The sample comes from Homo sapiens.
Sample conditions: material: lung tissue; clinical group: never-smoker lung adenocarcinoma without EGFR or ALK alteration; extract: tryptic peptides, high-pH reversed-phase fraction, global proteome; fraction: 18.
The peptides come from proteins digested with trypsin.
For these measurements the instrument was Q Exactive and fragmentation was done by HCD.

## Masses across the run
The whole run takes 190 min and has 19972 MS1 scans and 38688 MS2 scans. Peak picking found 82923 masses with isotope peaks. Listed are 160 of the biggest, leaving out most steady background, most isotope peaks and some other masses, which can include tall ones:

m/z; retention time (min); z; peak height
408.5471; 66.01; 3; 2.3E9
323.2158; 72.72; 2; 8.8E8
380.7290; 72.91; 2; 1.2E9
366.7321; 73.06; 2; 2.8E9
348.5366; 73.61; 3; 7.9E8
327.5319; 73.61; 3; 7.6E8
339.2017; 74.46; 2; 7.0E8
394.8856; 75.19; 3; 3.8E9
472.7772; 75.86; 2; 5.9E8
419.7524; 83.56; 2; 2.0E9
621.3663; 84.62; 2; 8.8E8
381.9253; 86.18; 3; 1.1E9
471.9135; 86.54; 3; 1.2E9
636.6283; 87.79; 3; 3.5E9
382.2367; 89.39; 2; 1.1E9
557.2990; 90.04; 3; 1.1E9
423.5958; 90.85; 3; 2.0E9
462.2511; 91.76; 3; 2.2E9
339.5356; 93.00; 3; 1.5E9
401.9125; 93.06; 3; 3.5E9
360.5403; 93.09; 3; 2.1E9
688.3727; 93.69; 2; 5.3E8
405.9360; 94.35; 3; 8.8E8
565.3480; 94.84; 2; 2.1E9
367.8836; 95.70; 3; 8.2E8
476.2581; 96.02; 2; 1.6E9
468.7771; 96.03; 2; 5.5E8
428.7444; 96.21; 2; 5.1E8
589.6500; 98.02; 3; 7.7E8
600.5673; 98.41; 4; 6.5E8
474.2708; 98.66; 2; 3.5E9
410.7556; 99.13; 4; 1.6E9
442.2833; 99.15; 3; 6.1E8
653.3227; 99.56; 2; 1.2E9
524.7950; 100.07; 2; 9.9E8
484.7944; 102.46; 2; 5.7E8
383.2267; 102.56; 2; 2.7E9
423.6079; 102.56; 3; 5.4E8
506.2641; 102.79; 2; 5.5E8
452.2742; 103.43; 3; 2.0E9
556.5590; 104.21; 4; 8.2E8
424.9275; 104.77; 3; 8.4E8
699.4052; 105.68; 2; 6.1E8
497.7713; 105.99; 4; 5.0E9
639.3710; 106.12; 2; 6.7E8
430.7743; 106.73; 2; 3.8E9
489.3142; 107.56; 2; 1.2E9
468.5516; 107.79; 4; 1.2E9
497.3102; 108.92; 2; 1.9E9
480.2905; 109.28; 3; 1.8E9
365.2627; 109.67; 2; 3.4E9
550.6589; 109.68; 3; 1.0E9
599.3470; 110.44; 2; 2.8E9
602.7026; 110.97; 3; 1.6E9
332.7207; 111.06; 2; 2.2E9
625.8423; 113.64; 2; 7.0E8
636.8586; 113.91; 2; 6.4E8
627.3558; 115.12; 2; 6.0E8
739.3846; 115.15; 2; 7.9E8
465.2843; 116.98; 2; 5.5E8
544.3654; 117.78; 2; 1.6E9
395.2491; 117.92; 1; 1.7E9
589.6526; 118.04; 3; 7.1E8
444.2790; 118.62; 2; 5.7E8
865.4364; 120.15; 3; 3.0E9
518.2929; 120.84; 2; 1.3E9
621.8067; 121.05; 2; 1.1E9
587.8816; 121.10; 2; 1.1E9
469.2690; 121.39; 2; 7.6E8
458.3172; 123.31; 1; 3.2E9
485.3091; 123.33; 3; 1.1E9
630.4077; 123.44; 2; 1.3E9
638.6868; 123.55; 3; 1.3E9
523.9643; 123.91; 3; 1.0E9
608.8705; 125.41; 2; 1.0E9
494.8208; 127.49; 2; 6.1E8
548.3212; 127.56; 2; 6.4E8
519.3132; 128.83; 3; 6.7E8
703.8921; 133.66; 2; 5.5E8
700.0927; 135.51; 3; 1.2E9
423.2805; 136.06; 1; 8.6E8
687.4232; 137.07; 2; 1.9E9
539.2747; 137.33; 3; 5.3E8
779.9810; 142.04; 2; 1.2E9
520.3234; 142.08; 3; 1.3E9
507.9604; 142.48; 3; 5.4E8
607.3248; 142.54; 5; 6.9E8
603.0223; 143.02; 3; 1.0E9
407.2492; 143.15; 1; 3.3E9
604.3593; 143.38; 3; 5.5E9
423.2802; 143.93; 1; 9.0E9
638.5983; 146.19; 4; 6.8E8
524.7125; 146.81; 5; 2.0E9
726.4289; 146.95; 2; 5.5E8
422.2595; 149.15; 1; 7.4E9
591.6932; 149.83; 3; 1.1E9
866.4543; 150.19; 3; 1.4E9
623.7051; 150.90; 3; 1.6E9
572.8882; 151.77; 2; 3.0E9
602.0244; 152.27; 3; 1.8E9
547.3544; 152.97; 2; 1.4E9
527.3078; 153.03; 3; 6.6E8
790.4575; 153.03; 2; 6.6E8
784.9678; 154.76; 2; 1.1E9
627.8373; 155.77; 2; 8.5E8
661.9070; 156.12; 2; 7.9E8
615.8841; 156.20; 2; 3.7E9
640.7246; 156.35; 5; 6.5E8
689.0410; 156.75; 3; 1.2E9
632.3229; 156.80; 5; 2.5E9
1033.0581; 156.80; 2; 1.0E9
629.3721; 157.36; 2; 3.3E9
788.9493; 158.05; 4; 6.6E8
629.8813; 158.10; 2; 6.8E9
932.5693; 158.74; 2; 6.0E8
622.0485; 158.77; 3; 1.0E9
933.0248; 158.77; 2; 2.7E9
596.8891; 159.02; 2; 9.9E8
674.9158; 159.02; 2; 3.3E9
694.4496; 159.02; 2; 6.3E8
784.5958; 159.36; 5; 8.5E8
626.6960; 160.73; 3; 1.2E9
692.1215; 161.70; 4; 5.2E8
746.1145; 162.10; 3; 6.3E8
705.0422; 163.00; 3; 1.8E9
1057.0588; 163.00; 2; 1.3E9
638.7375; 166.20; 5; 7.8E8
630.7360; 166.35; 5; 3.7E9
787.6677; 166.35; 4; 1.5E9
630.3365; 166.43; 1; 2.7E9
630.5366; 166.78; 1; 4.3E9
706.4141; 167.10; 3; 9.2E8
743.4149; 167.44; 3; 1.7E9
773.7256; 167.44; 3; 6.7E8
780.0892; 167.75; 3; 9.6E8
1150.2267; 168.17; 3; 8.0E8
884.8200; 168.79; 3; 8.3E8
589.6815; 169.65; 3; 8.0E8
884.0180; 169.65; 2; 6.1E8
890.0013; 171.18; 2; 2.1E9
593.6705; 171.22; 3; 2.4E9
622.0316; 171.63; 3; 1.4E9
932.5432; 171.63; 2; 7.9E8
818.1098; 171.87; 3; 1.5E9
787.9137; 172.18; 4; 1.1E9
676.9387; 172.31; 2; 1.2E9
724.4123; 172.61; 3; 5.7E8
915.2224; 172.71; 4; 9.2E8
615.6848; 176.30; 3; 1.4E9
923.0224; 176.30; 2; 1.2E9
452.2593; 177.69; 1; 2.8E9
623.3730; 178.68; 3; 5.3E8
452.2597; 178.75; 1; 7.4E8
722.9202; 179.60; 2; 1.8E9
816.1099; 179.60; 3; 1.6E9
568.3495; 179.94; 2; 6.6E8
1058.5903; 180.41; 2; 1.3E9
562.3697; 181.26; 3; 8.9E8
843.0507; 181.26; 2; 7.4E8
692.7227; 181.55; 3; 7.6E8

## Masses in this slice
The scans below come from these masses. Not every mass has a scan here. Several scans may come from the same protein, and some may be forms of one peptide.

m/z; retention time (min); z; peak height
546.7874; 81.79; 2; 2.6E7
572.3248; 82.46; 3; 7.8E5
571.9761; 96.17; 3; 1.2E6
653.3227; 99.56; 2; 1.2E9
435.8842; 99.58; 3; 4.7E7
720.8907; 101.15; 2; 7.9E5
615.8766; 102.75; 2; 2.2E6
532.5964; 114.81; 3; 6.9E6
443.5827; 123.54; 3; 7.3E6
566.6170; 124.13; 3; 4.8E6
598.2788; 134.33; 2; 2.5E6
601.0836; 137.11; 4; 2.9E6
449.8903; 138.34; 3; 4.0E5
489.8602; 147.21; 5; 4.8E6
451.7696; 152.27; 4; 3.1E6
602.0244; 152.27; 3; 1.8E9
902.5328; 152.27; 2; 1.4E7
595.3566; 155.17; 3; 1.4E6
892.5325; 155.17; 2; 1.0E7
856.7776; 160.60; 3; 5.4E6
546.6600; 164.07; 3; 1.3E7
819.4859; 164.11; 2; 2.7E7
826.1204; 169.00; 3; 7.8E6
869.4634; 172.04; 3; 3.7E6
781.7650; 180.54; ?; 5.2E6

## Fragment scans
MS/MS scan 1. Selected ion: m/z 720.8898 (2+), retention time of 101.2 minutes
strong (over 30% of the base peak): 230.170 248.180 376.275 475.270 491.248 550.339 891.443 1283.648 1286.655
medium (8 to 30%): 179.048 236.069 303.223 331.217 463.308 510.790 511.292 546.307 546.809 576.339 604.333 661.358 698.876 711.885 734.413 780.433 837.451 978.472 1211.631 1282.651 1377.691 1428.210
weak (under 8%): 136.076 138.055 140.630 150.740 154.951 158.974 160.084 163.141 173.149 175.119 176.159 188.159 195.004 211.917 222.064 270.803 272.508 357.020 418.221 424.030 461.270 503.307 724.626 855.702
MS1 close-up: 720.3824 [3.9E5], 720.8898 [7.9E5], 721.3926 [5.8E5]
Proposed peptide: (tmt)-TC(cam)LGTESSK(tmt)
Certainty: almost certain, 99%
Source protein: Consortin (CNST, Q6PJW8)
Peaks accounted for:
230.170 → tag ion
303.223 → a1
331.217 → b1
376.275 → y1
463.308 → y2
491.248 → b2
550.339 → y3
576.339 → a3
604.333 → b3
661.358 → b4
711.885 → precursor-H2O++
780.433 → y5
837.451 → y6
891.443 → b6
978.472 → b7

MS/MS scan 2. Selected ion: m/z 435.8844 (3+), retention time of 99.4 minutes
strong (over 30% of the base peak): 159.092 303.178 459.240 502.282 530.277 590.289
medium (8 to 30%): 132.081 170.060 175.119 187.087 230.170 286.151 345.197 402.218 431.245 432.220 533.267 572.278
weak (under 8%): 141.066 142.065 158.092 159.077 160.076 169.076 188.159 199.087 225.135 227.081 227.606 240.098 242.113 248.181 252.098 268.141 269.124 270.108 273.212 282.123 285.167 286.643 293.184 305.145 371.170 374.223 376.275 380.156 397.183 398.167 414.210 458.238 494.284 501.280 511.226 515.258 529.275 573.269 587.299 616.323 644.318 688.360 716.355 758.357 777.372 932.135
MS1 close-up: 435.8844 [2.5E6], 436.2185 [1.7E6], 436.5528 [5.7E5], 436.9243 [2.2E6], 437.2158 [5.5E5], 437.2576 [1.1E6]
Proposed peptide: (tmt)-DGGAWGTEQR
Certainty: almost certain, 99%
Source protein: Galectin-1 (LGALS1, P09382)
Peaks accounted for:
141.066 → int(GT-H2O)
158.092 → y1-NH3
159.077 → int(GT)
159.092 → imm. W
175.119 → y1
230.170 → tag ion
285.167 → y2-H2O
286.151 → y2-NH3
286.643 → y5-H2O++
303.178 → y2
345.197 → b1
374.223 → a2
402.218 → b2
414.210 → y3-H2O
431.245 → a3
432.220 → y3
459.240 → b3
502.282 → a4
515.258 → y4-H2O
530.277 → b4
533.267 → y4
572.278 → y5-H2O
590.289 → y5
688.360 → a5
716.355 → b5
758.357 → y6-H2O

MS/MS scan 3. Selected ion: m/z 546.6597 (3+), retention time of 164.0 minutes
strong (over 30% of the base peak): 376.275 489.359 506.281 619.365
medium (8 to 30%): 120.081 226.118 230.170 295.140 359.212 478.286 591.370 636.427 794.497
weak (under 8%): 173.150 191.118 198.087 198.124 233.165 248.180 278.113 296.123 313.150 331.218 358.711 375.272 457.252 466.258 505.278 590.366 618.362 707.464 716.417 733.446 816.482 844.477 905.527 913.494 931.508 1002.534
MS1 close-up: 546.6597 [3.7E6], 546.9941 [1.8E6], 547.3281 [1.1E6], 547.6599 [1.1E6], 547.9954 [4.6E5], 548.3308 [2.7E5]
Proposed peptide: (tmt)-EFLPQSAFLK(tmt)
Certainty: almost certain, 99%
Source protein: Lysosomal acid lipase/cholesteryl ester hydrolase (LIPA, P38571)
Peaks accounted for:
120.081 → imm. F
198.124 → int(PQ-CO)
226.118 → int(PQ)
230.170 → tag ion
295.140 → int(PQS-H2O)
313.150 → int(PQS)
331.218 → a1
359.212 → b1
376.275 → y1
478.286 → a2
489.359 → y2
506.281 → b2
591.370 → a3
619.365 → b3
636.427 → y3
707.464 → y4
716.417 → b4
794.497 → y5
816.482 → a5
844.477 → b5
905.527 → y6-NH3
913.494 → b6-H2O
931.508 → b6

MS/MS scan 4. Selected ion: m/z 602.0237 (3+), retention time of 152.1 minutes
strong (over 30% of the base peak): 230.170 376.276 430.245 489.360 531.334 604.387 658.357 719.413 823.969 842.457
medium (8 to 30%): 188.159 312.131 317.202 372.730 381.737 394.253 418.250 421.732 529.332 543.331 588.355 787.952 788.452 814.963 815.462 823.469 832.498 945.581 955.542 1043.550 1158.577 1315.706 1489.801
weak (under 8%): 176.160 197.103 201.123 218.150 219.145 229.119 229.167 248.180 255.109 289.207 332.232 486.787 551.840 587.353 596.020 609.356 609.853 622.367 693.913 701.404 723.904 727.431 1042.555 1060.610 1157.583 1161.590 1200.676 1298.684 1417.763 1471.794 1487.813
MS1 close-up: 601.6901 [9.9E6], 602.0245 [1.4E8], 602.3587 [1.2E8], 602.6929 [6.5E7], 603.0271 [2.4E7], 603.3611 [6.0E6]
Proposed peptide: (tmt)-STIGRDLIDDLK(tmt)
Certainty: almost certain, 99%
Source protein: Annexin A4 (ANXA4, P09525)
Peaks accounted for:
201.123 → int(DL-CO)
229.119 → int(DL)
230.170 → tag ion
289.207 → a1
317.202 → b1
372.730 → b5++
376.276 → y1
418.250 → b2
421.732 → b6-NH3++
430.245 → b6++
486.787 → b7++
489.360 → y2
531.334 → b3
543.331 → b8++
588.355 → b4
596.020 → precursor-H2O+++
604.387 → y3
658.357 → b10++
693.913 → y10++
701.404 → y4-H2O
719.413 → y4
727.431 → b5-NH3
832.498 → y5
842.457 → b6-NH3
945.581 → y6
955.542 → b7-NH3
1060.610 → y7
1200.676 → b9
1298.684 → b10-NH3
1315.706 → b10

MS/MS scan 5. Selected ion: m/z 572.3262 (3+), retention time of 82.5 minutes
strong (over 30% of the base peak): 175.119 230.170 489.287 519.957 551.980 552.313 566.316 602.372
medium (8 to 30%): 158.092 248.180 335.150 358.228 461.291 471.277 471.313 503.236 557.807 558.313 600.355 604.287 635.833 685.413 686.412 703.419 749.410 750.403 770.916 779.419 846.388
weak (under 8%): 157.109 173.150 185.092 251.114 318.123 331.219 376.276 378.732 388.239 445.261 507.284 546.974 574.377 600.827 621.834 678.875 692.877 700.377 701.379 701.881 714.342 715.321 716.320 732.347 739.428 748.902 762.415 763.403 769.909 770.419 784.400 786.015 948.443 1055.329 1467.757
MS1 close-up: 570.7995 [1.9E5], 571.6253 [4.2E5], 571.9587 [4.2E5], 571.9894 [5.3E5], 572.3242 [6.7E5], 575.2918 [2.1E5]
Proposed peptide: (tmt)-QLEREQEQLRR at M+1
Certainty: almost certain, 99%
Source protein: A-kinase anchor protein 13 (AKAP13, Q12802)
Peaks accounted for:
157.109 → y1-H2O
158.092 → y1-NH3
175.119 → y1
230.170 → tag ion
331.219 → y2
358.228 → b1
378.732 → b4++
471.313 → b2
507.284 → b6++
557.807 → y8++
558.313 → y8++ M+1
566.316 → precursor-NH3+++
600.355 → b3
635.833 → b8++
678.875 → y10++
739.428 → b4-NH3
770.419 → b10++
770.916 → b10++ M+1

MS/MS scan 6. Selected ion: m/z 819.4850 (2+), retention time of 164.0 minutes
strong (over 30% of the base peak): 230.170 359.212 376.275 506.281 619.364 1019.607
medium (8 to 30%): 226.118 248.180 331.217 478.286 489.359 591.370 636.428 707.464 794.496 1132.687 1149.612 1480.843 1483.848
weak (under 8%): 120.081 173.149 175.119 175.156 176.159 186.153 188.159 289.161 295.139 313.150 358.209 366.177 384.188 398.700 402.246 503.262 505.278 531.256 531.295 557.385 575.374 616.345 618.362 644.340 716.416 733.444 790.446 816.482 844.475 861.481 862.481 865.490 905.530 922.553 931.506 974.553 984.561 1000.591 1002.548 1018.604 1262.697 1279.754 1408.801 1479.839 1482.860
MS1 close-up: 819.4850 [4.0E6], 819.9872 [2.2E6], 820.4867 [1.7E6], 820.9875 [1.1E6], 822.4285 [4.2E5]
The same neutral mass as scan 3, in a different charge state and at about the same time. The peaks in common include scan 3's b4, b5, b6, y1, y2, y3, y4 and y5.
Proposed peptide: (tmt)-EFLPQSAFLK(tmt)
Certainty: almost certain, 99%
Source protein: Lysosomal acid lipase/cholesteryl ester hydrolase (LIPA, P38571)
Peaks accounted for:
120.081 → imm. F
226.118 → int(PQ)
230.170 → tag ion
295.139 → int(PQS-H2O)
313.150 → int(PQS)
331.217 → a1
358.209 → int(FLP)
359.212 → b1
376.275 → y1
384.188 → int(PQSA)
478.286 → a2
489.359 → y2
506.281 → b2
531.256 → int(PQSAF)
591.370 → a3
619.364 → b3
636.428 → y3
644.340 → int(PQSAFL)
707.464 → y4
716.416 → b4
794.496 → y5
816.482 → a5
844.475 → b5
905.530 → y6-NH3
922.553 → y6
931.506 → b6
974.553 → a7
1002.548 → b7
1019.607 → y7
1132.687 → y8
1149.612 → b8
1262.697 → b9
1279.754 → y9

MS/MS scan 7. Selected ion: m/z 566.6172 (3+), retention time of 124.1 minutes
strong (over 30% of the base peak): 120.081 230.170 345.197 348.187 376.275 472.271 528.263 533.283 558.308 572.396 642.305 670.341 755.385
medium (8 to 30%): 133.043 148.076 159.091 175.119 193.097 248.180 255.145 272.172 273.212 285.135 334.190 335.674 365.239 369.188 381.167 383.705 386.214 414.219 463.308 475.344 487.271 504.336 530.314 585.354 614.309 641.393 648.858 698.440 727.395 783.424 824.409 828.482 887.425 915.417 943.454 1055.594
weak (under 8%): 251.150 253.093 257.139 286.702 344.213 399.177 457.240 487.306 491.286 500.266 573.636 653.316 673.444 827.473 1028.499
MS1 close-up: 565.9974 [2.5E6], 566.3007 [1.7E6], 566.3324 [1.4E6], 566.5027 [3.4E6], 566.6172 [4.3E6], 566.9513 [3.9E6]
Proposed peptide: (tmt)-DS(-h2o)NNLC(cam)LHFNPR
Certainty: highly likely, 90%
Source protein: Galectin-1 (LGALS1, P09382)
Peaks accounted for:
120.081 → imm. F
133.043 → imm. C(cam)
175.119 → y1
230.170 → tag ion
251.150 → int(LH)
255.145 → y2-NH3
257.139 → int(HF-CO)
272.172 → y2
285.135 → int(HF)
335.674 → y5++
345.197 → b1
369.188 → y3-NH3
383.705 → y6-NH3++
386.214 → y3
399.177 → int(HFN)
414.219 → b2
500.266 → a3
528.263 → b3
533.283 → y4
614.309 → a4
642.305 → b4
653.316 → y5-NH3
670.341 → y5
727.395 → a5
755.385 → b5
783.424 → y6
887.425 → a6
915.417 → b6
943.454 → y7
1028.499 → b7

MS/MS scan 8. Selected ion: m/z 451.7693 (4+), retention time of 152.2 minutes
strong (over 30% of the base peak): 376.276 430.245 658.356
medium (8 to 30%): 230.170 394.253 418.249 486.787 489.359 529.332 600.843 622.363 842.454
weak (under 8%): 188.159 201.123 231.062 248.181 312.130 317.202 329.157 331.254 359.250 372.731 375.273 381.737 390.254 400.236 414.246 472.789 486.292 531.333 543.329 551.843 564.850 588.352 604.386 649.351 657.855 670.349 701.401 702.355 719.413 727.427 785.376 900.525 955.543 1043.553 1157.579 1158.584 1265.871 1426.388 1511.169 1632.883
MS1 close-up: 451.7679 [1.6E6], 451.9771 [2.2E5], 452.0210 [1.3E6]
Same neutral mass as scan 4, at another charge and at about the same time. Recurring here: scan 4's b6++, b7++, b8++, b10++, y1, y2, y3 and y4.
Proposed peptide: (tmt)-STIGRDLIDDLK(tmt)
Certainty: almost certain, 99%
Source protein: Annexin A4 (ANXA4, P09525)
Peaks accounted for:
230.170 → tag ion
231.062 → int(DD)
317.202 → b1
329.157 → int(GRD)
359.250 → y1-NH3
372.731 → b5++
376.276 → y1
390.254 → a2
400.236 → b2-H2O
418.249 → b2
430.245 → b6++
486.787 → b7++
489.359 → y2
531.333 → b3
543.329 → b8++
588.352 → b4
600.843 → b9++
604.386 → y3
649.351 → b10-H2O++
658.356 → b10++
701.401 → y4-H2O
719.413 → y4
727.427 → b5-NH3
842.454 → b6-NH3
955.543 → b7-NH3

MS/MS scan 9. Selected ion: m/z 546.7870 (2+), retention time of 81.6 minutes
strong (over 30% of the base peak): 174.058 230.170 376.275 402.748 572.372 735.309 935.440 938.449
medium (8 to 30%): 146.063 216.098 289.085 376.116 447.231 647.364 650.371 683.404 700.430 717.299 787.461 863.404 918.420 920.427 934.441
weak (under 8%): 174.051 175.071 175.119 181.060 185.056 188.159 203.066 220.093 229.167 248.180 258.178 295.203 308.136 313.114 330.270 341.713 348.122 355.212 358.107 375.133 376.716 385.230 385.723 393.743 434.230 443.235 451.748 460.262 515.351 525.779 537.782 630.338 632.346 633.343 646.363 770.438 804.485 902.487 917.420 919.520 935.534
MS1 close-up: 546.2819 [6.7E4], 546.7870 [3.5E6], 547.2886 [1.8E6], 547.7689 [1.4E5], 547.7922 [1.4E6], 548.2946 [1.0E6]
Proposed peptide: (ac)-MDSQGRK(tmt)
Certainty: more likely than not, 80%
Source protein: Actin-related protein 2 (ACTR2, P61160), if the peptide is right
Peaks accounted for:
146.063 → a1
174.058 → b1
175.071 → int(DS-CO)
185.056 → int(DS-H2O)
203.066 → int(DS)
216.098 → int(SQ)
230.170 → tag ion
289.085 → b2
348.122 → a3
358.107 → b3-H2O
376.116 → b3
376.275 → y1
393.743 → y5-H2O++
402.748 → y5++
451.748 → y6-NH3++
460.262 → y6++
515.351 → y2-NH3
537.782 → precursor-H2O++
572.372 → y3-NH3
700.430 → y4-NH3
717.299 → b6
787.461 → y5-NH3
804.485 → y5
902.487 → y6-NH3
919.520 → y6

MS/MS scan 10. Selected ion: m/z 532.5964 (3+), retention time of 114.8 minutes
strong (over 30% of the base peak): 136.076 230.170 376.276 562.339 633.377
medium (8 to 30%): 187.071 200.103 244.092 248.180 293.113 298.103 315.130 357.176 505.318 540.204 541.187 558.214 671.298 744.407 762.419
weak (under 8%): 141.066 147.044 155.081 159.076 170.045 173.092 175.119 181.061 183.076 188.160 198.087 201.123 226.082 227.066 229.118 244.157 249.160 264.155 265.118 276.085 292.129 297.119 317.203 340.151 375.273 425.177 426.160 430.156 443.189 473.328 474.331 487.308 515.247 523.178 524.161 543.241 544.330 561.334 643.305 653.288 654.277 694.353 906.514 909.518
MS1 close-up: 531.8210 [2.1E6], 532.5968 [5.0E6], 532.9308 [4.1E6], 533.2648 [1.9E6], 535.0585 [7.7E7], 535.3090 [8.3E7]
Proposed peptide: QDAQDLYEAGEK(tmt)
Certainty: almost certain, 99%
Source protein: Annexin A4 (ANXA4, P09525)
Peaks accounted for:
136.076 → imm. Y
159.076 → int(DA-CO)
187.071 → int(DA)
200.103 → int(AQ)
201.123 → int(DL-CO)
226.082 → b2-H2O
227.066 → b2-NH3
229.118 → int(DL)
230.170 → tag ion
244.092 → b2
244.157 → y2-H2O++
265.118 → int(YE-CO)
293.113 → int(YE)
297.119 → b3-H2O
298.103 → b3-NH3
315.130 → b3
357.176 → int(QDL)
376.276 → y1
425.177 → b4-H2O
426.160 → b4-NH3
430.156 → int(DAQD)
443.189 → b4
487.308 → y2-H2O
505.318 → y2
540.204 → b5-H2O
541.187 → b5-NH3
544.330 → y3-H2O
558.214 → b5
562.339 → y3
633.377 → y4
643.305 → a6
653.288 → b6-H2O
654.277 → b6-NH3
671.298 → b6
744.407 → y5-H2O
762.419 → y5

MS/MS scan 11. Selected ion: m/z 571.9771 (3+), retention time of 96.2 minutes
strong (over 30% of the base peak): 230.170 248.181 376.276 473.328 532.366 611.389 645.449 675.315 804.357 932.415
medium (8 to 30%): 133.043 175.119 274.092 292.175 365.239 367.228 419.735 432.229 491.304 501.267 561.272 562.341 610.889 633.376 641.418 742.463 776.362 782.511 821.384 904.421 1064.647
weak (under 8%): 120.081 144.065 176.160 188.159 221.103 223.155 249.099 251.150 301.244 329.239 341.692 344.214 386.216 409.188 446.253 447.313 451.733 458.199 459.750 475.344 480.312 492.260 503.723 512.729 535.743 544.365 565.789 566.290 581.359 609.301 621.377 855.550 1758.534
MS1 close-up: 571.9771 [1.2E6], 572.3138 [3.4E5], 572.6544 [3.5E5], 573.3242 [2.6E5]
Proposed peptide: (tmt)-SDENEQHLGVK(tmt)
Certainty: almost certain, 99%
Source protein: Mannan-binding lectin serine protease 1 (MASP1, P48740)
Peaks accounted for:
223.155 → int(HL-CO)
230.170 → tag ion
251.150 → int(HL)
376.276 → y1
432.229 → b2
475.344 → y2
532.366 → y3
561.272 → b3
645.449 → y4
675.315 → b4
776.362 → a5
782.511 → y5
804.357 → b5
904.421 → a6
932.415 → b6

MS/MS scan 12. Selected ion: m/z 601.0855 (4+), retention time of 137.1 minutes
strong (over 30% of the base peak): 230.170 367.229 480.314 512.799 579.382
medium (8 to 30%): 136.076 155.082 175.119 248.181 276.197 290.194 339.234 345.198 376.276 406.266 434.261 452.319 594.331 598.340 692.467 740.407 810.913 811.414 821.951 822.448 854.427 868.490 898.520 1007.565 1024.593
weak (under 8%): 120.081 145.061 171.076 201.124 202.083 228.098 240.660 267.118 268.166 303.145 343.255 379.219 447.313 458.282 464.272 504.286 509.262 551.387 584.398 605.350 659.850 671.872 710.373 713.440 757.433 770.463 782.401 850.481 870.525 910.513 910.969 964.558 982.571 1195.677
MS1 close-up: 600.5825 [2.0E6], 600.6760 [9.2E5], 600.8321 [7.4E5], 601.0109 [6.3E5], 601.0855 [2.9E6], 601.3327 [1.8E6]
Proposed peptide: (tmt)-HIVLSGGSTMYPGLPSRLER at M+2
Certainty: almost certain, 99%
Source protein: Actin-related protein 2 (ACTR2, P61160)
Peaks accounted for:
136.076 → imm. Y
145.061 → int(SG)
155.082 → int(PG)
175.119 → y1
201.124 → int(LS)
202.083 → int(SGG)
230.170 → tag ion
240.660 → b2++
268.166 → int(PGL)
290.194 → b3++
339.234 → a1
367.229 → b1
379.219 → y6++
452.319 → a2
464.272 → y8++
480.314 → b2
504.286 → y9-NH3++
512.799 → y9++
551.387 → a3
579.382 → b3
594.331 → y10++
659.850 → y11++
692.467 → b4
710.373 → y12++
740.407 → y6-NH3
757.433 → y6
782.401 → y14++
810.913 → y15++
811.414 → y15++ M+1
821.951 → b14++
822.448 → b14++ M+1
854.427 → y16++
910.513 → y8-NH3
910.969 → y17++
1007.565 → y9-NH3
1024.593 → y9

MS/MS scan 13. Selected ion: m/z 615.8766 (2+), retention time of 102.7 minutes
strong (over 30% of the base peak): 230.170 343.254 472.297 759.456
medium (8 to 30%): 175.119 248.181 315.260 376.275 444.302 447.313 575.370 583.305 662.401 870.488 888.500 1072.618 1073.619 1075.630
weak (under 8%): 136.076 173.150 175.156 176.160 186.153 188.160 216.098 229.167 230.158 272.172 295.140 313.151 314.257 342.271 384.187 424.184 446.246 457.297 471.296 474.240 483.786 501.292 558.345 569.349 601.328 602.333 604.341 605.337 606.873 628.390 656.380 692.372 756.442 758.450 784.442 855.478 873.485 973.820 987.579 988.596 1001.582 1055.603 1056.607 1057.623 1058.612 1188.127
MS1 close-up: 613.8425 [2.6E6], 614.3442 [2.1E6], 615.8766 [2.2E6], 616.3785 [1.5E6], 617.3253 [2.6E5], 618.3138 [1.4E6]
Proposed peptide: (tmt)-IEPSQAK(tmt)
Certainty: almost certain, 99%
Source protein: Mannan-binding lectin serine protease 1 (MASP1, P48740)
Peaks accounted for:
216.098 → int(SQ)
230.170 → tag ion
295.140 → int(PSQ-H2O)
313.151 → int(PSQ)
315.260 → a1
343.254 → b1
376.275 → y1
384.187 → int(PSQA)
444.302 → a2
447.313 → y2
472.297 → b2
558.345 → y3-NH3
569.349 → b3
575.370 → y3
606.873 → precursor-H2O++
628.390 → a4
656.380 → b4
662.401 → y4
756.442 → a5
759.456 → y5
784.442 → b5
855.478 → b6
870.488 → y6-H2O
888.500 → y6

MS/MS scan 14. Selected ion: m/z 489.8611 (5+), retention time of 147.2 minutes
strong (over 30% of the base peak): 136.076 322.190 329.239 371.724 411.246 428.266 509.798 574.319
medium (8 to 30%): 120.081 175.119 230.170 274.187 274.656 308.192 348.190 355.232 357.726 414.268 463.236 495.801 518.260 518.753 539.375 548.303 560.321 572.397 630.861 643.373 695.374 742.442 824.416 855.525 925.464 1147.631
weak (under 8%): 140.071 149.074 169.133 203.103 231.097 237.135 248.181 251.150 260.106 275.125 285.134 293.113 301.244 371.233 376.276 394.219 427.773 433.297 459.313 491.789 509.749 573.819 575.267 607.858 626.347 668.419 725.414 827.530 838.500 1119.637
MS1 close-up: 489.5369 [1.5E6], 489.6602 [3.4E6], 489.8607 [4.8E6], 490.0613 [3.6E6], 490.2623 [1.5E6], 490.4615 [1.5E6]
Proposed peptide: (tmt)-RQEVIYELMQTEFHHVR at M+1
Certainty: almost certain, 99%
Source protein: A-kinase anchor protein 13 (AKAP13, Q12802)
Peaks accounted for:
120.081 → imm. F
136.076 → imm. Y
175.119 → y1
203.103 → int(TE-CO)
230.170 → tag ion
231.097 → int(TE)
237.135 → int(HV)
260.106 → int(MQ)
274.187 → y2
274.656 → y4++
275.125 → int(HH)
285.134 → int(FH)
293.113 → int(YE)
322.190 → b3++
348.190 → y5++
371.724 → b4++
394.219 → y3-NH3
411.246 → y3
428.266 → b5++
463.236 → y7++
509.798 → b6++
518.260 → y8-H2O++
518.753 → y8-NH3++
548.303 → y4
574.319 → b7++
626.347 → b3-NH3
630.861 → b8++
643.373 → b3
695.374 → y5
725.414 → b4-NH3
742.442 → b4
824.416 → y6
827.530 → a5
838.500 → b5-NH3
855.525 → b5
925.464 → y7
1119.637 → a7
1147.631 → b7

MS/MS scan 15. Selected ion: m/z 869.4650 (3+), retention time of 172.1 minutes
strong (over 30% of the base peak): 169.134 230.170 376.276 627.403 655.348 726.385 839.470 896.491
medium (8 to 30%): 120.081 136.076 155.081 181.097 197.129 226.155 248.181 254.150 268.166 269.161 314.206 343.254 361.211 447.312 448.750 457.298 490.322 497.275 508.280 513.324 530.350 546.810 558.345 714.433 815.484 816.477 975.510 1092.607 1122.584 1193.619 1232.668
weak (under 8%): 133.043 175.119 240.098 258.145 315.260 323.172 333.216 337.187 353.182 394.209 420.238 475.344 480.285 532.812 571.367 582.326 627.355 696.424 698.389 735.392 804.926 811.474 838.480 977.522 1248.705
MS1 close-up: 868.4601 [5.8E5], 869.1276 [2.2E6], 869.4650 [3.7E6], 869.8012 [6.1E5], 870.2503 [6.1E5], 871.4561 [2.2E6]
Proposed peptide: (tmt)-MFFALGPVASVAFC(cam)TSPM(ox)AK(tmt)
Certainty: more likely than not, 80%
Also possible: (tmt)-MFFALGPVASVAFC(cam)TSP(ox)MAK(tmt) (less likely, 10%)
Localization is not certain.
Source protein: Lysosomal acid lipase/cholesteryl ester hydrolase (LIPA, P38571)
Fragments explained for the first candidate:
120.081 → imm. F
133.043 → imm. C(cam)
230.170 → tag ion
254.150 → int(GPV)
258.145 → int(VAS)
268.166 → int(LGP)
333.216 → a1
361.211 → b1
376.276 → y1
447.312 → y2
480.285 → a2
508.280 → b2
530.350 → y3-CH4SO
627.355 → a3
627.403 → y4-CH4SO
655.348 → b3
698.389 → a4
714.433 → y5-CH4SO
726.385 → b4
811.474 → a5
815.484 → y6-CH4SO
839.470 → b5
896.491 → b6
975.510 → y7-CH4SO
1092.607 → b8
1122.584 → y8-CH4SO
1193.619 → y9-CH4SO
1232.668 → b10-H2O

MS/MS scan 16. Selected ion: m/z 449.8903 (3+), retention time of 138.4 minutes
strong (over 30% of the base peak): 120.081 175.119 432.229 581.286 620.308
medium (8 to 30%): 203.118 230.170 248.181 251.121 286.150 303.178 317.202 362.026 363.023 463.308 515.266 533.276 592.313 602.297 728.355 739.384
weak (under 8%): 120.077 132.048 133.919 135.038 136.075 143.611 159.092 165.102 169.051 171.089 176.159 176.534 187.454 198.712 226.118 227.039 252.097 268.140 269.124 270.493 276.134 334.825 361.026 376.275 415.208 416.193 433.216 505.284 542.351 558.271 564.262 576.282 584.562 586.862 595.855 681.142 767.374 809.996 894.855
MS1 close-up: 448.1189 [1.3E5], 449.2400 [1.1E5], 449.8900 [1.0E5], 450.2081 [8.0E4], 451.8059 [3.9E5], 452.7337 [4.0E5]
Proposed peptide: (tmt)-SDTSFMFQR
Certainty: almost certain, 99%
Source protein: Annexin A4 (ANXA4, P09525)
Peaks accounted for:
120.081 → imm. F
175.119 → y1
230.170 → tag ion
276.134 → int(FQ)
286.150 → y2-NH3
303.178 → y2
317.202 → b1
432.229 → b2
433.216 → y3-NH3
505.284 → a3
515.266 → b3-H2O
533.276 → b3
564.262 → y4-NH3
581.286 → y4
592.313 → a4
602.297 → b4-H2O
620.308 → b4
728.355 → y5
739.384 → a5
767.374 → b5

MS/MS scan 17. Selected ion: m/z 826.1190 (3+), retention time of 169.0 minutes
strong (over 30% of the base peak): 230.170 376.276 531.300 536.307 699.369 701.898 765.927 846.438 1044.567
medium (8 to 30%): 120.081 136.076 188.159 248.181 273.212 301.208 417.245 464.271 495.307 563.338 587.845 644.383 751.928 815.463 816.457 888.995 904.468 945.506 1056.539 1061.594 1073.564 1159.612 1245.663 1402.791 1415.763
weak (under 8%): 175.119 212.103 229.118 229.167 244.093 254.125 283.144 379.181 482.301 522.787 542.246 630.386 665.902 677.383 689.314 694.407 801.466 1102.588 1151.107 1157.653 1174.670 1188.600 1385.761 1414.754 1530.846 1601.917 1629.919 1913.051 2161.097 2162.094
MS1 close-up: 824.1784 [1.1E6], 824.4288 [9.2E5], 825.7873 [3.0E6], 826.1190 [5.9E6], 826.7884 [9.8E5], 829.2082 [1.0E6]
Proposed peptide: (tmt)-AYVNRLDLLDQVFYC(cam)K(tmt) at M+1
Certainty: almost certain, 99%
Source protein: FYVE, RhoGEF and PH domain-containing protein 4 (FGD4, Q96M96)
Peaks accounted for:
120.081 → imm. F
136.076 → imm. Y
229.118 → int(LD)
230.170 → tag ion
244.093 → int(DQ)
273.212 → a1
301.208 → b1
376.276 → y1
417.245 → b5++
464.271 → b2
522.787 → b7-NH3++
531.300 → b7++
536.307 → y2
563.338 → b3
587.845 → b8++
644.383 → b9++
677.383 → b4
699.369 → y3
701.898 → b10++
765.927 → b11++
815.463 → b12++
816.457 → b5-NH3
846.438 → y4
888.995 → b13++
945.506 → y5
1044.567 → b7-NH3
1056.539 → y6-NH3
1061.594 → b7
1073.564 → y6
1157.653 → b8-NH3
1174.670 → b8
1188.600 → y7
1385.761 → b10-NH3
1402.791 → b10
1414.754 → y9
1415.763 → y9 M+1
1530.846 → b11
1601.917 → a12
1629.919 → b12

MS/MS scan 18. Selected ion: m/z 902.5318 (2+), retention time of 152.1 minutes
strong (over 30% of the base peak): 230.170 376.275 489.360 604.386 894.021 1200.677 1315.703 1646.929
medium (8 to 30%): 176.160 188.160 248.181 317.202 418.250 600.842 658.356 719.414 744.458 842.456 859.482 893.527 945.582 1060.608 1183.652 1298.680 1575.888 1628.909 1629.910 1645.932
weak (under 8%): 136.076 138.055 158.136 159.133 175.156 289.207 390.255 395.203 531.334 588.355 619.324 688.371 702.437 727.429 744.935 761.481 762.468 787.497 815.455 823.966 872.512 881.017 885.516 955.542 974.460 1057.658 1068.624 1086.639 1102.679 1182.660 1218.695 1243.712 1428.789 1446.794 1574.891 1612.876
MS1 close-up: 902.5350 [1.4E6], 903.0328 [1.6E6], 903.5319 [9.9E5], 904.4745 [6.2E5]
Same neutral mass as scan 4, at another charge and at about the same time. Recurring here: that scan's b10, b10++, y1, y2, y3, y4, y6 and y7.
Proposed peptide: (tmt)-STIGRDLIDDLK(tmt)
Certainty: almost certain, 99%
Source protein: Annexin A4 (ANXA4, P09525)
Peaks accounted for:
230.170 → tag ion
289.207 → a1
317.202 → b1
376.275 → y1
390.255 → a2
418.250 → b2
489.360 → y2
531.334 → b3
588.355 → b4
600.842 → b9++
604.386 → y3
658.356 → b10++
719.414 → y4
727.429 → b5-NH3
744.458 → b5
842.456 → b6-NH3
859.482 → b6
893.527 → precursor-H2O++
894.021 → precursor-NH3++
945.582 → y6
955.542 → b7-NH3
1060.608 → y7
1068.624 → b8-NH3
1182.660 → b9-H2O
1183.652 → b9-NH3
1200.677 → b9
1298.680 → b10-NH3
1315.703 → b10
1428.789 → b11

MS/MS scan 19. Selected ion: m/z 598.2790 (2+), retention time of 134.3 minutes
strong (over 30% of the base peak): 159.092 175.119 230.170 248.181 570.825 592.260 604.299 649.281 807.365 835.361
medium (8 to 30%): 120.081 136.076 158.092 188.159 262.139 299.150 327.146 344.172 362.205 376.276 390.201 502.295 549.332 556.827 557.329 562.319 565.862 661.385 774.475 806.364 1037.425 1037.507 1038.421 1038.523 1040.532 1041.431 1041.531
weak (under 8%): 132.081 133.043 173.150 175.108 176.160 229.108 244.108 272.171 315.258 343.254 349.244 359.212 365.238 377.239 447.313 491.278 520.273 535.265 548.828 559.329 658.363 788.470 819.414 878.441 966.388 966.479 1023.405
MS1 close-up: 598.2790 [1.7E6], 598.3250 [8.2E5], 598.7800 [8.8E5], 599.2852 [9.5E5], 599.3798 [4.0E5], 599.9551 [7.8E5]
Proposed peptide: (tmt)-C(cam)SDGWWR
Certainty: highly likely, 95%
Source protein: Cytoplasmic protein NCK2 (NCK2, O43639) (or a close relative)
Peaks accounted for:
133.043 → imm. C(cam)
158.092 → y1-NH3
159.092 → imm. W
175.119 → y1
230.170 → tag ion
344.172 → y2-NH3
362.205 → a1
390.201 → b1
592.260 → b3
604.299 → y4
649.281 → b4
806.364 → y6
807.365 → a5
835.361 → b5

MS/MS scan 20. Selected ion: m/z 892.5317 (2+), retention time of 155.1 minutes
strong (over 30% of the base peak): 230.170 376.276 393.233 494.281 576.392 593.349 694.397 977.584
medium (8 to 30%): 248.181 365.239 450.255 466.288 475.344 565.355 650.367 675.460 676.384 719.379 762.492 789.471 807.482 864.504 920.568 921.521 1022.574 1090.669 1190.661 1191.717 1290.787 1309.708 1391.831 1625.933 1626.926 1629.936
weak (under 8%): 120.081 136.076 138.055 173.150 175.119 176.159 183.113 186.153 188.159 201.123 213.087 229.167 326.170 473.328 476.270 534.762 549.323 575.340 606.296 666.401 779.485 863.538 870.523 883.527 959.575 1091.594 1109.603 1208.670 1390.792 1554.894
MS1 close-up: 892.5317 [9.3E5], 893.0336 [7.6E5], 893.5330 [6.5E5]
Proposed peptide: (tmt)-YTVTLGGTSVTVK(tmt)
Certainty: almost certain, 99%
Source protein: Protein FAM210A (FAM210A, Q96ND0)
Peaks accounted for:
136.076 → imm. Y
183.113 → int(TV-H2O)
201.123 → int(TV)
230.170 → tag ion
365.239 → a1
376.276 → y1
393.233 → b1
466.288 → a2
475.344 → y2
476.270 → b2-H2O
494.281 → b2
565.355 → a3
575.340 → b3-H2O
576.392 → y3
593.349 → b3
666.401 → a4
675.460 → y4
676.384 → b4-H2O
694.397 → b4
762.492 → y5
779.485 → a5
789.471 → b5-H2O
807.482 → b5
863.538 → y6
864.504 → b6
883.527 → precursor-H2O++
920.568 → y7
921.521 → b7
959.575 → y8-H2O
977.584 → y8
1022.574 → b8
1090.669 → y9
1091.594 → b9-H2O
1109.603 → b9
1190.661 → b10-H2O
1191.717 → y10
1208.670 → b10
1290.787 → y11
1391.831 → y12

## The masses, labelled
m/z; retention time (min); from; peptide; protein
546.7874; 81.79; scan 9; (ac)-MDSQGRK(tmt) (uncertain); ACTR2, if the peptide is right
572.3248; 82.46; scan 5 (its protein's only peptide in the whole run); (tmt)-QLEREQEQLRR at M+1; AKAP13 (rests on one peptide)
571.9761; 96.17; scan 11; (tmt)-SDENEQHLGVK(tmt); MASP1
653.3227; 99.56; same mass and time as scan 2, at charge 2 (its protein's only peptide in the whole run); (tmt)-DGGAWGTEQR; LGALS1 (rests on one peptide)
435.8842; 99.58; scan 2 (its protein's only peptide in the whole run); (tmt)-DGGAWGTEQR; LGALS1 (rests on one peptide)
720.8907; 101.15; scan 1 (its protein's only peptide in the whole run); (tmt)-TC(cam)LGTESSK(tmt); CNST (rests on one peptide)
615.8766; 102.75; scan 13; (tmt)-IEPSQAK(tmt); MASP1
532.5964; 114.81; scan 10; QDAQDLYEAGEK(tmt); ANXA4
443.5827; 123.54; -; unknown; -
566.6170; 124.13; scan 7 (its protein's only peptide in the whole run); (tmt)-DS(-h2o)NNLC(cam)LHFNPR; LGALS1 (rests on one peptide)
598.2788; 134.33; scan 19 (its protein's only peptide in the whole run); (tmt)-C(cam)SDGWWR; NCK2 (or a close relative) (rests on one peptide)
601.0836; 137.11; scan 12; (tmt)-HIVLSGGSTMYPGLPSRLER at M+2; ACTR2
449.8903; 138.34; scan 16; (tmt)-SDTSFMFQR; ANXA4
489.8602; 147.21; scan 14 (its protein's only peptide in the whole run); (tmt)-RQEVIYELMQTEFHHVR at M+1; AKAP13 (rests on one peptide)
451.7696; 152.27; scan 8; (tmt)-STIGRDLIDDLK(tmt); ANXA4
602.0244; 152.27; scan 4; (tmt)-STIGRDLIDDLK(tmt); ANXA4
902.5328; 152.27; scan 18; (tmt)-STIGRDLIDDLK(tmt); ANXA4
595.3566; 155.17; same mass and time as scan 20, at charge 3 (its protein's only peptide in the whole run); (tmt)-YTVTLGGTSVTVK(tmt); FAM210A (rests on one peptide)
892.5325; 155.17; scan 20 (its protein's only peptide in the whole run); (tmt)-YTVTLGGTSVTVK(tmt); FAM210A (rests on one peptide)
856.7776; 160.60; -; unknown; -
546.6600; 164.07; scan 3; (tmt)-EFLPQSAFLK(tmt); LIPA
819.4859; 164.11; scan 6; (tmt)-EFLPQSAFLK(tmt); LIPA
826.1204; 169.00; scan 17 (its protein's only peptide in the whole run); (tmt)-AYVNRLDLLDQVFYC(cam)K(tmt) at M+1; FGD4 (rests on one peptide)
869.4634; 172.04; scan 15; (tmt)-MFFALGPVASVAFC(cam)TSPM(ox)AK(tmt) (site uncertain); LIPA
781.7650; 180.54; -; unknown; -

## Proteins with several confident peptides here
- Scans 2 and 7: 2 peptides of Galectin-1 (LGALS1, P09382). These scans cover residues 38-49 and 65-74 of its 135 residues.
- Scans 3, 6 and 15: 2 peptides of Lysosomal acid lipase/cholesteryl ester hydrolase (LIPA, P38571). These scans cover residues 196-215 and 232-241 of its 399 residues.
- Scans 4, 8, 10, 16 and 18: 3 peptides of Annexin A4 (ANXA4, P09525). These scans cover residues 58-69, 142-150 and 173-184 of its 319 residues.
- Scans 5 and 14: 2 peptides of A-kinase anchor protein 13 (AKAP13, Q12802). These scans cover residues 1995-2011 and 2660-2670 of its 2813 residues.
- Scans 11 and 13: 2 peptides of Mannan-binding lectin serine protease 1 (MASP1, P48740). These scans cover residues 312-318 and 526-536 of its 699 residues.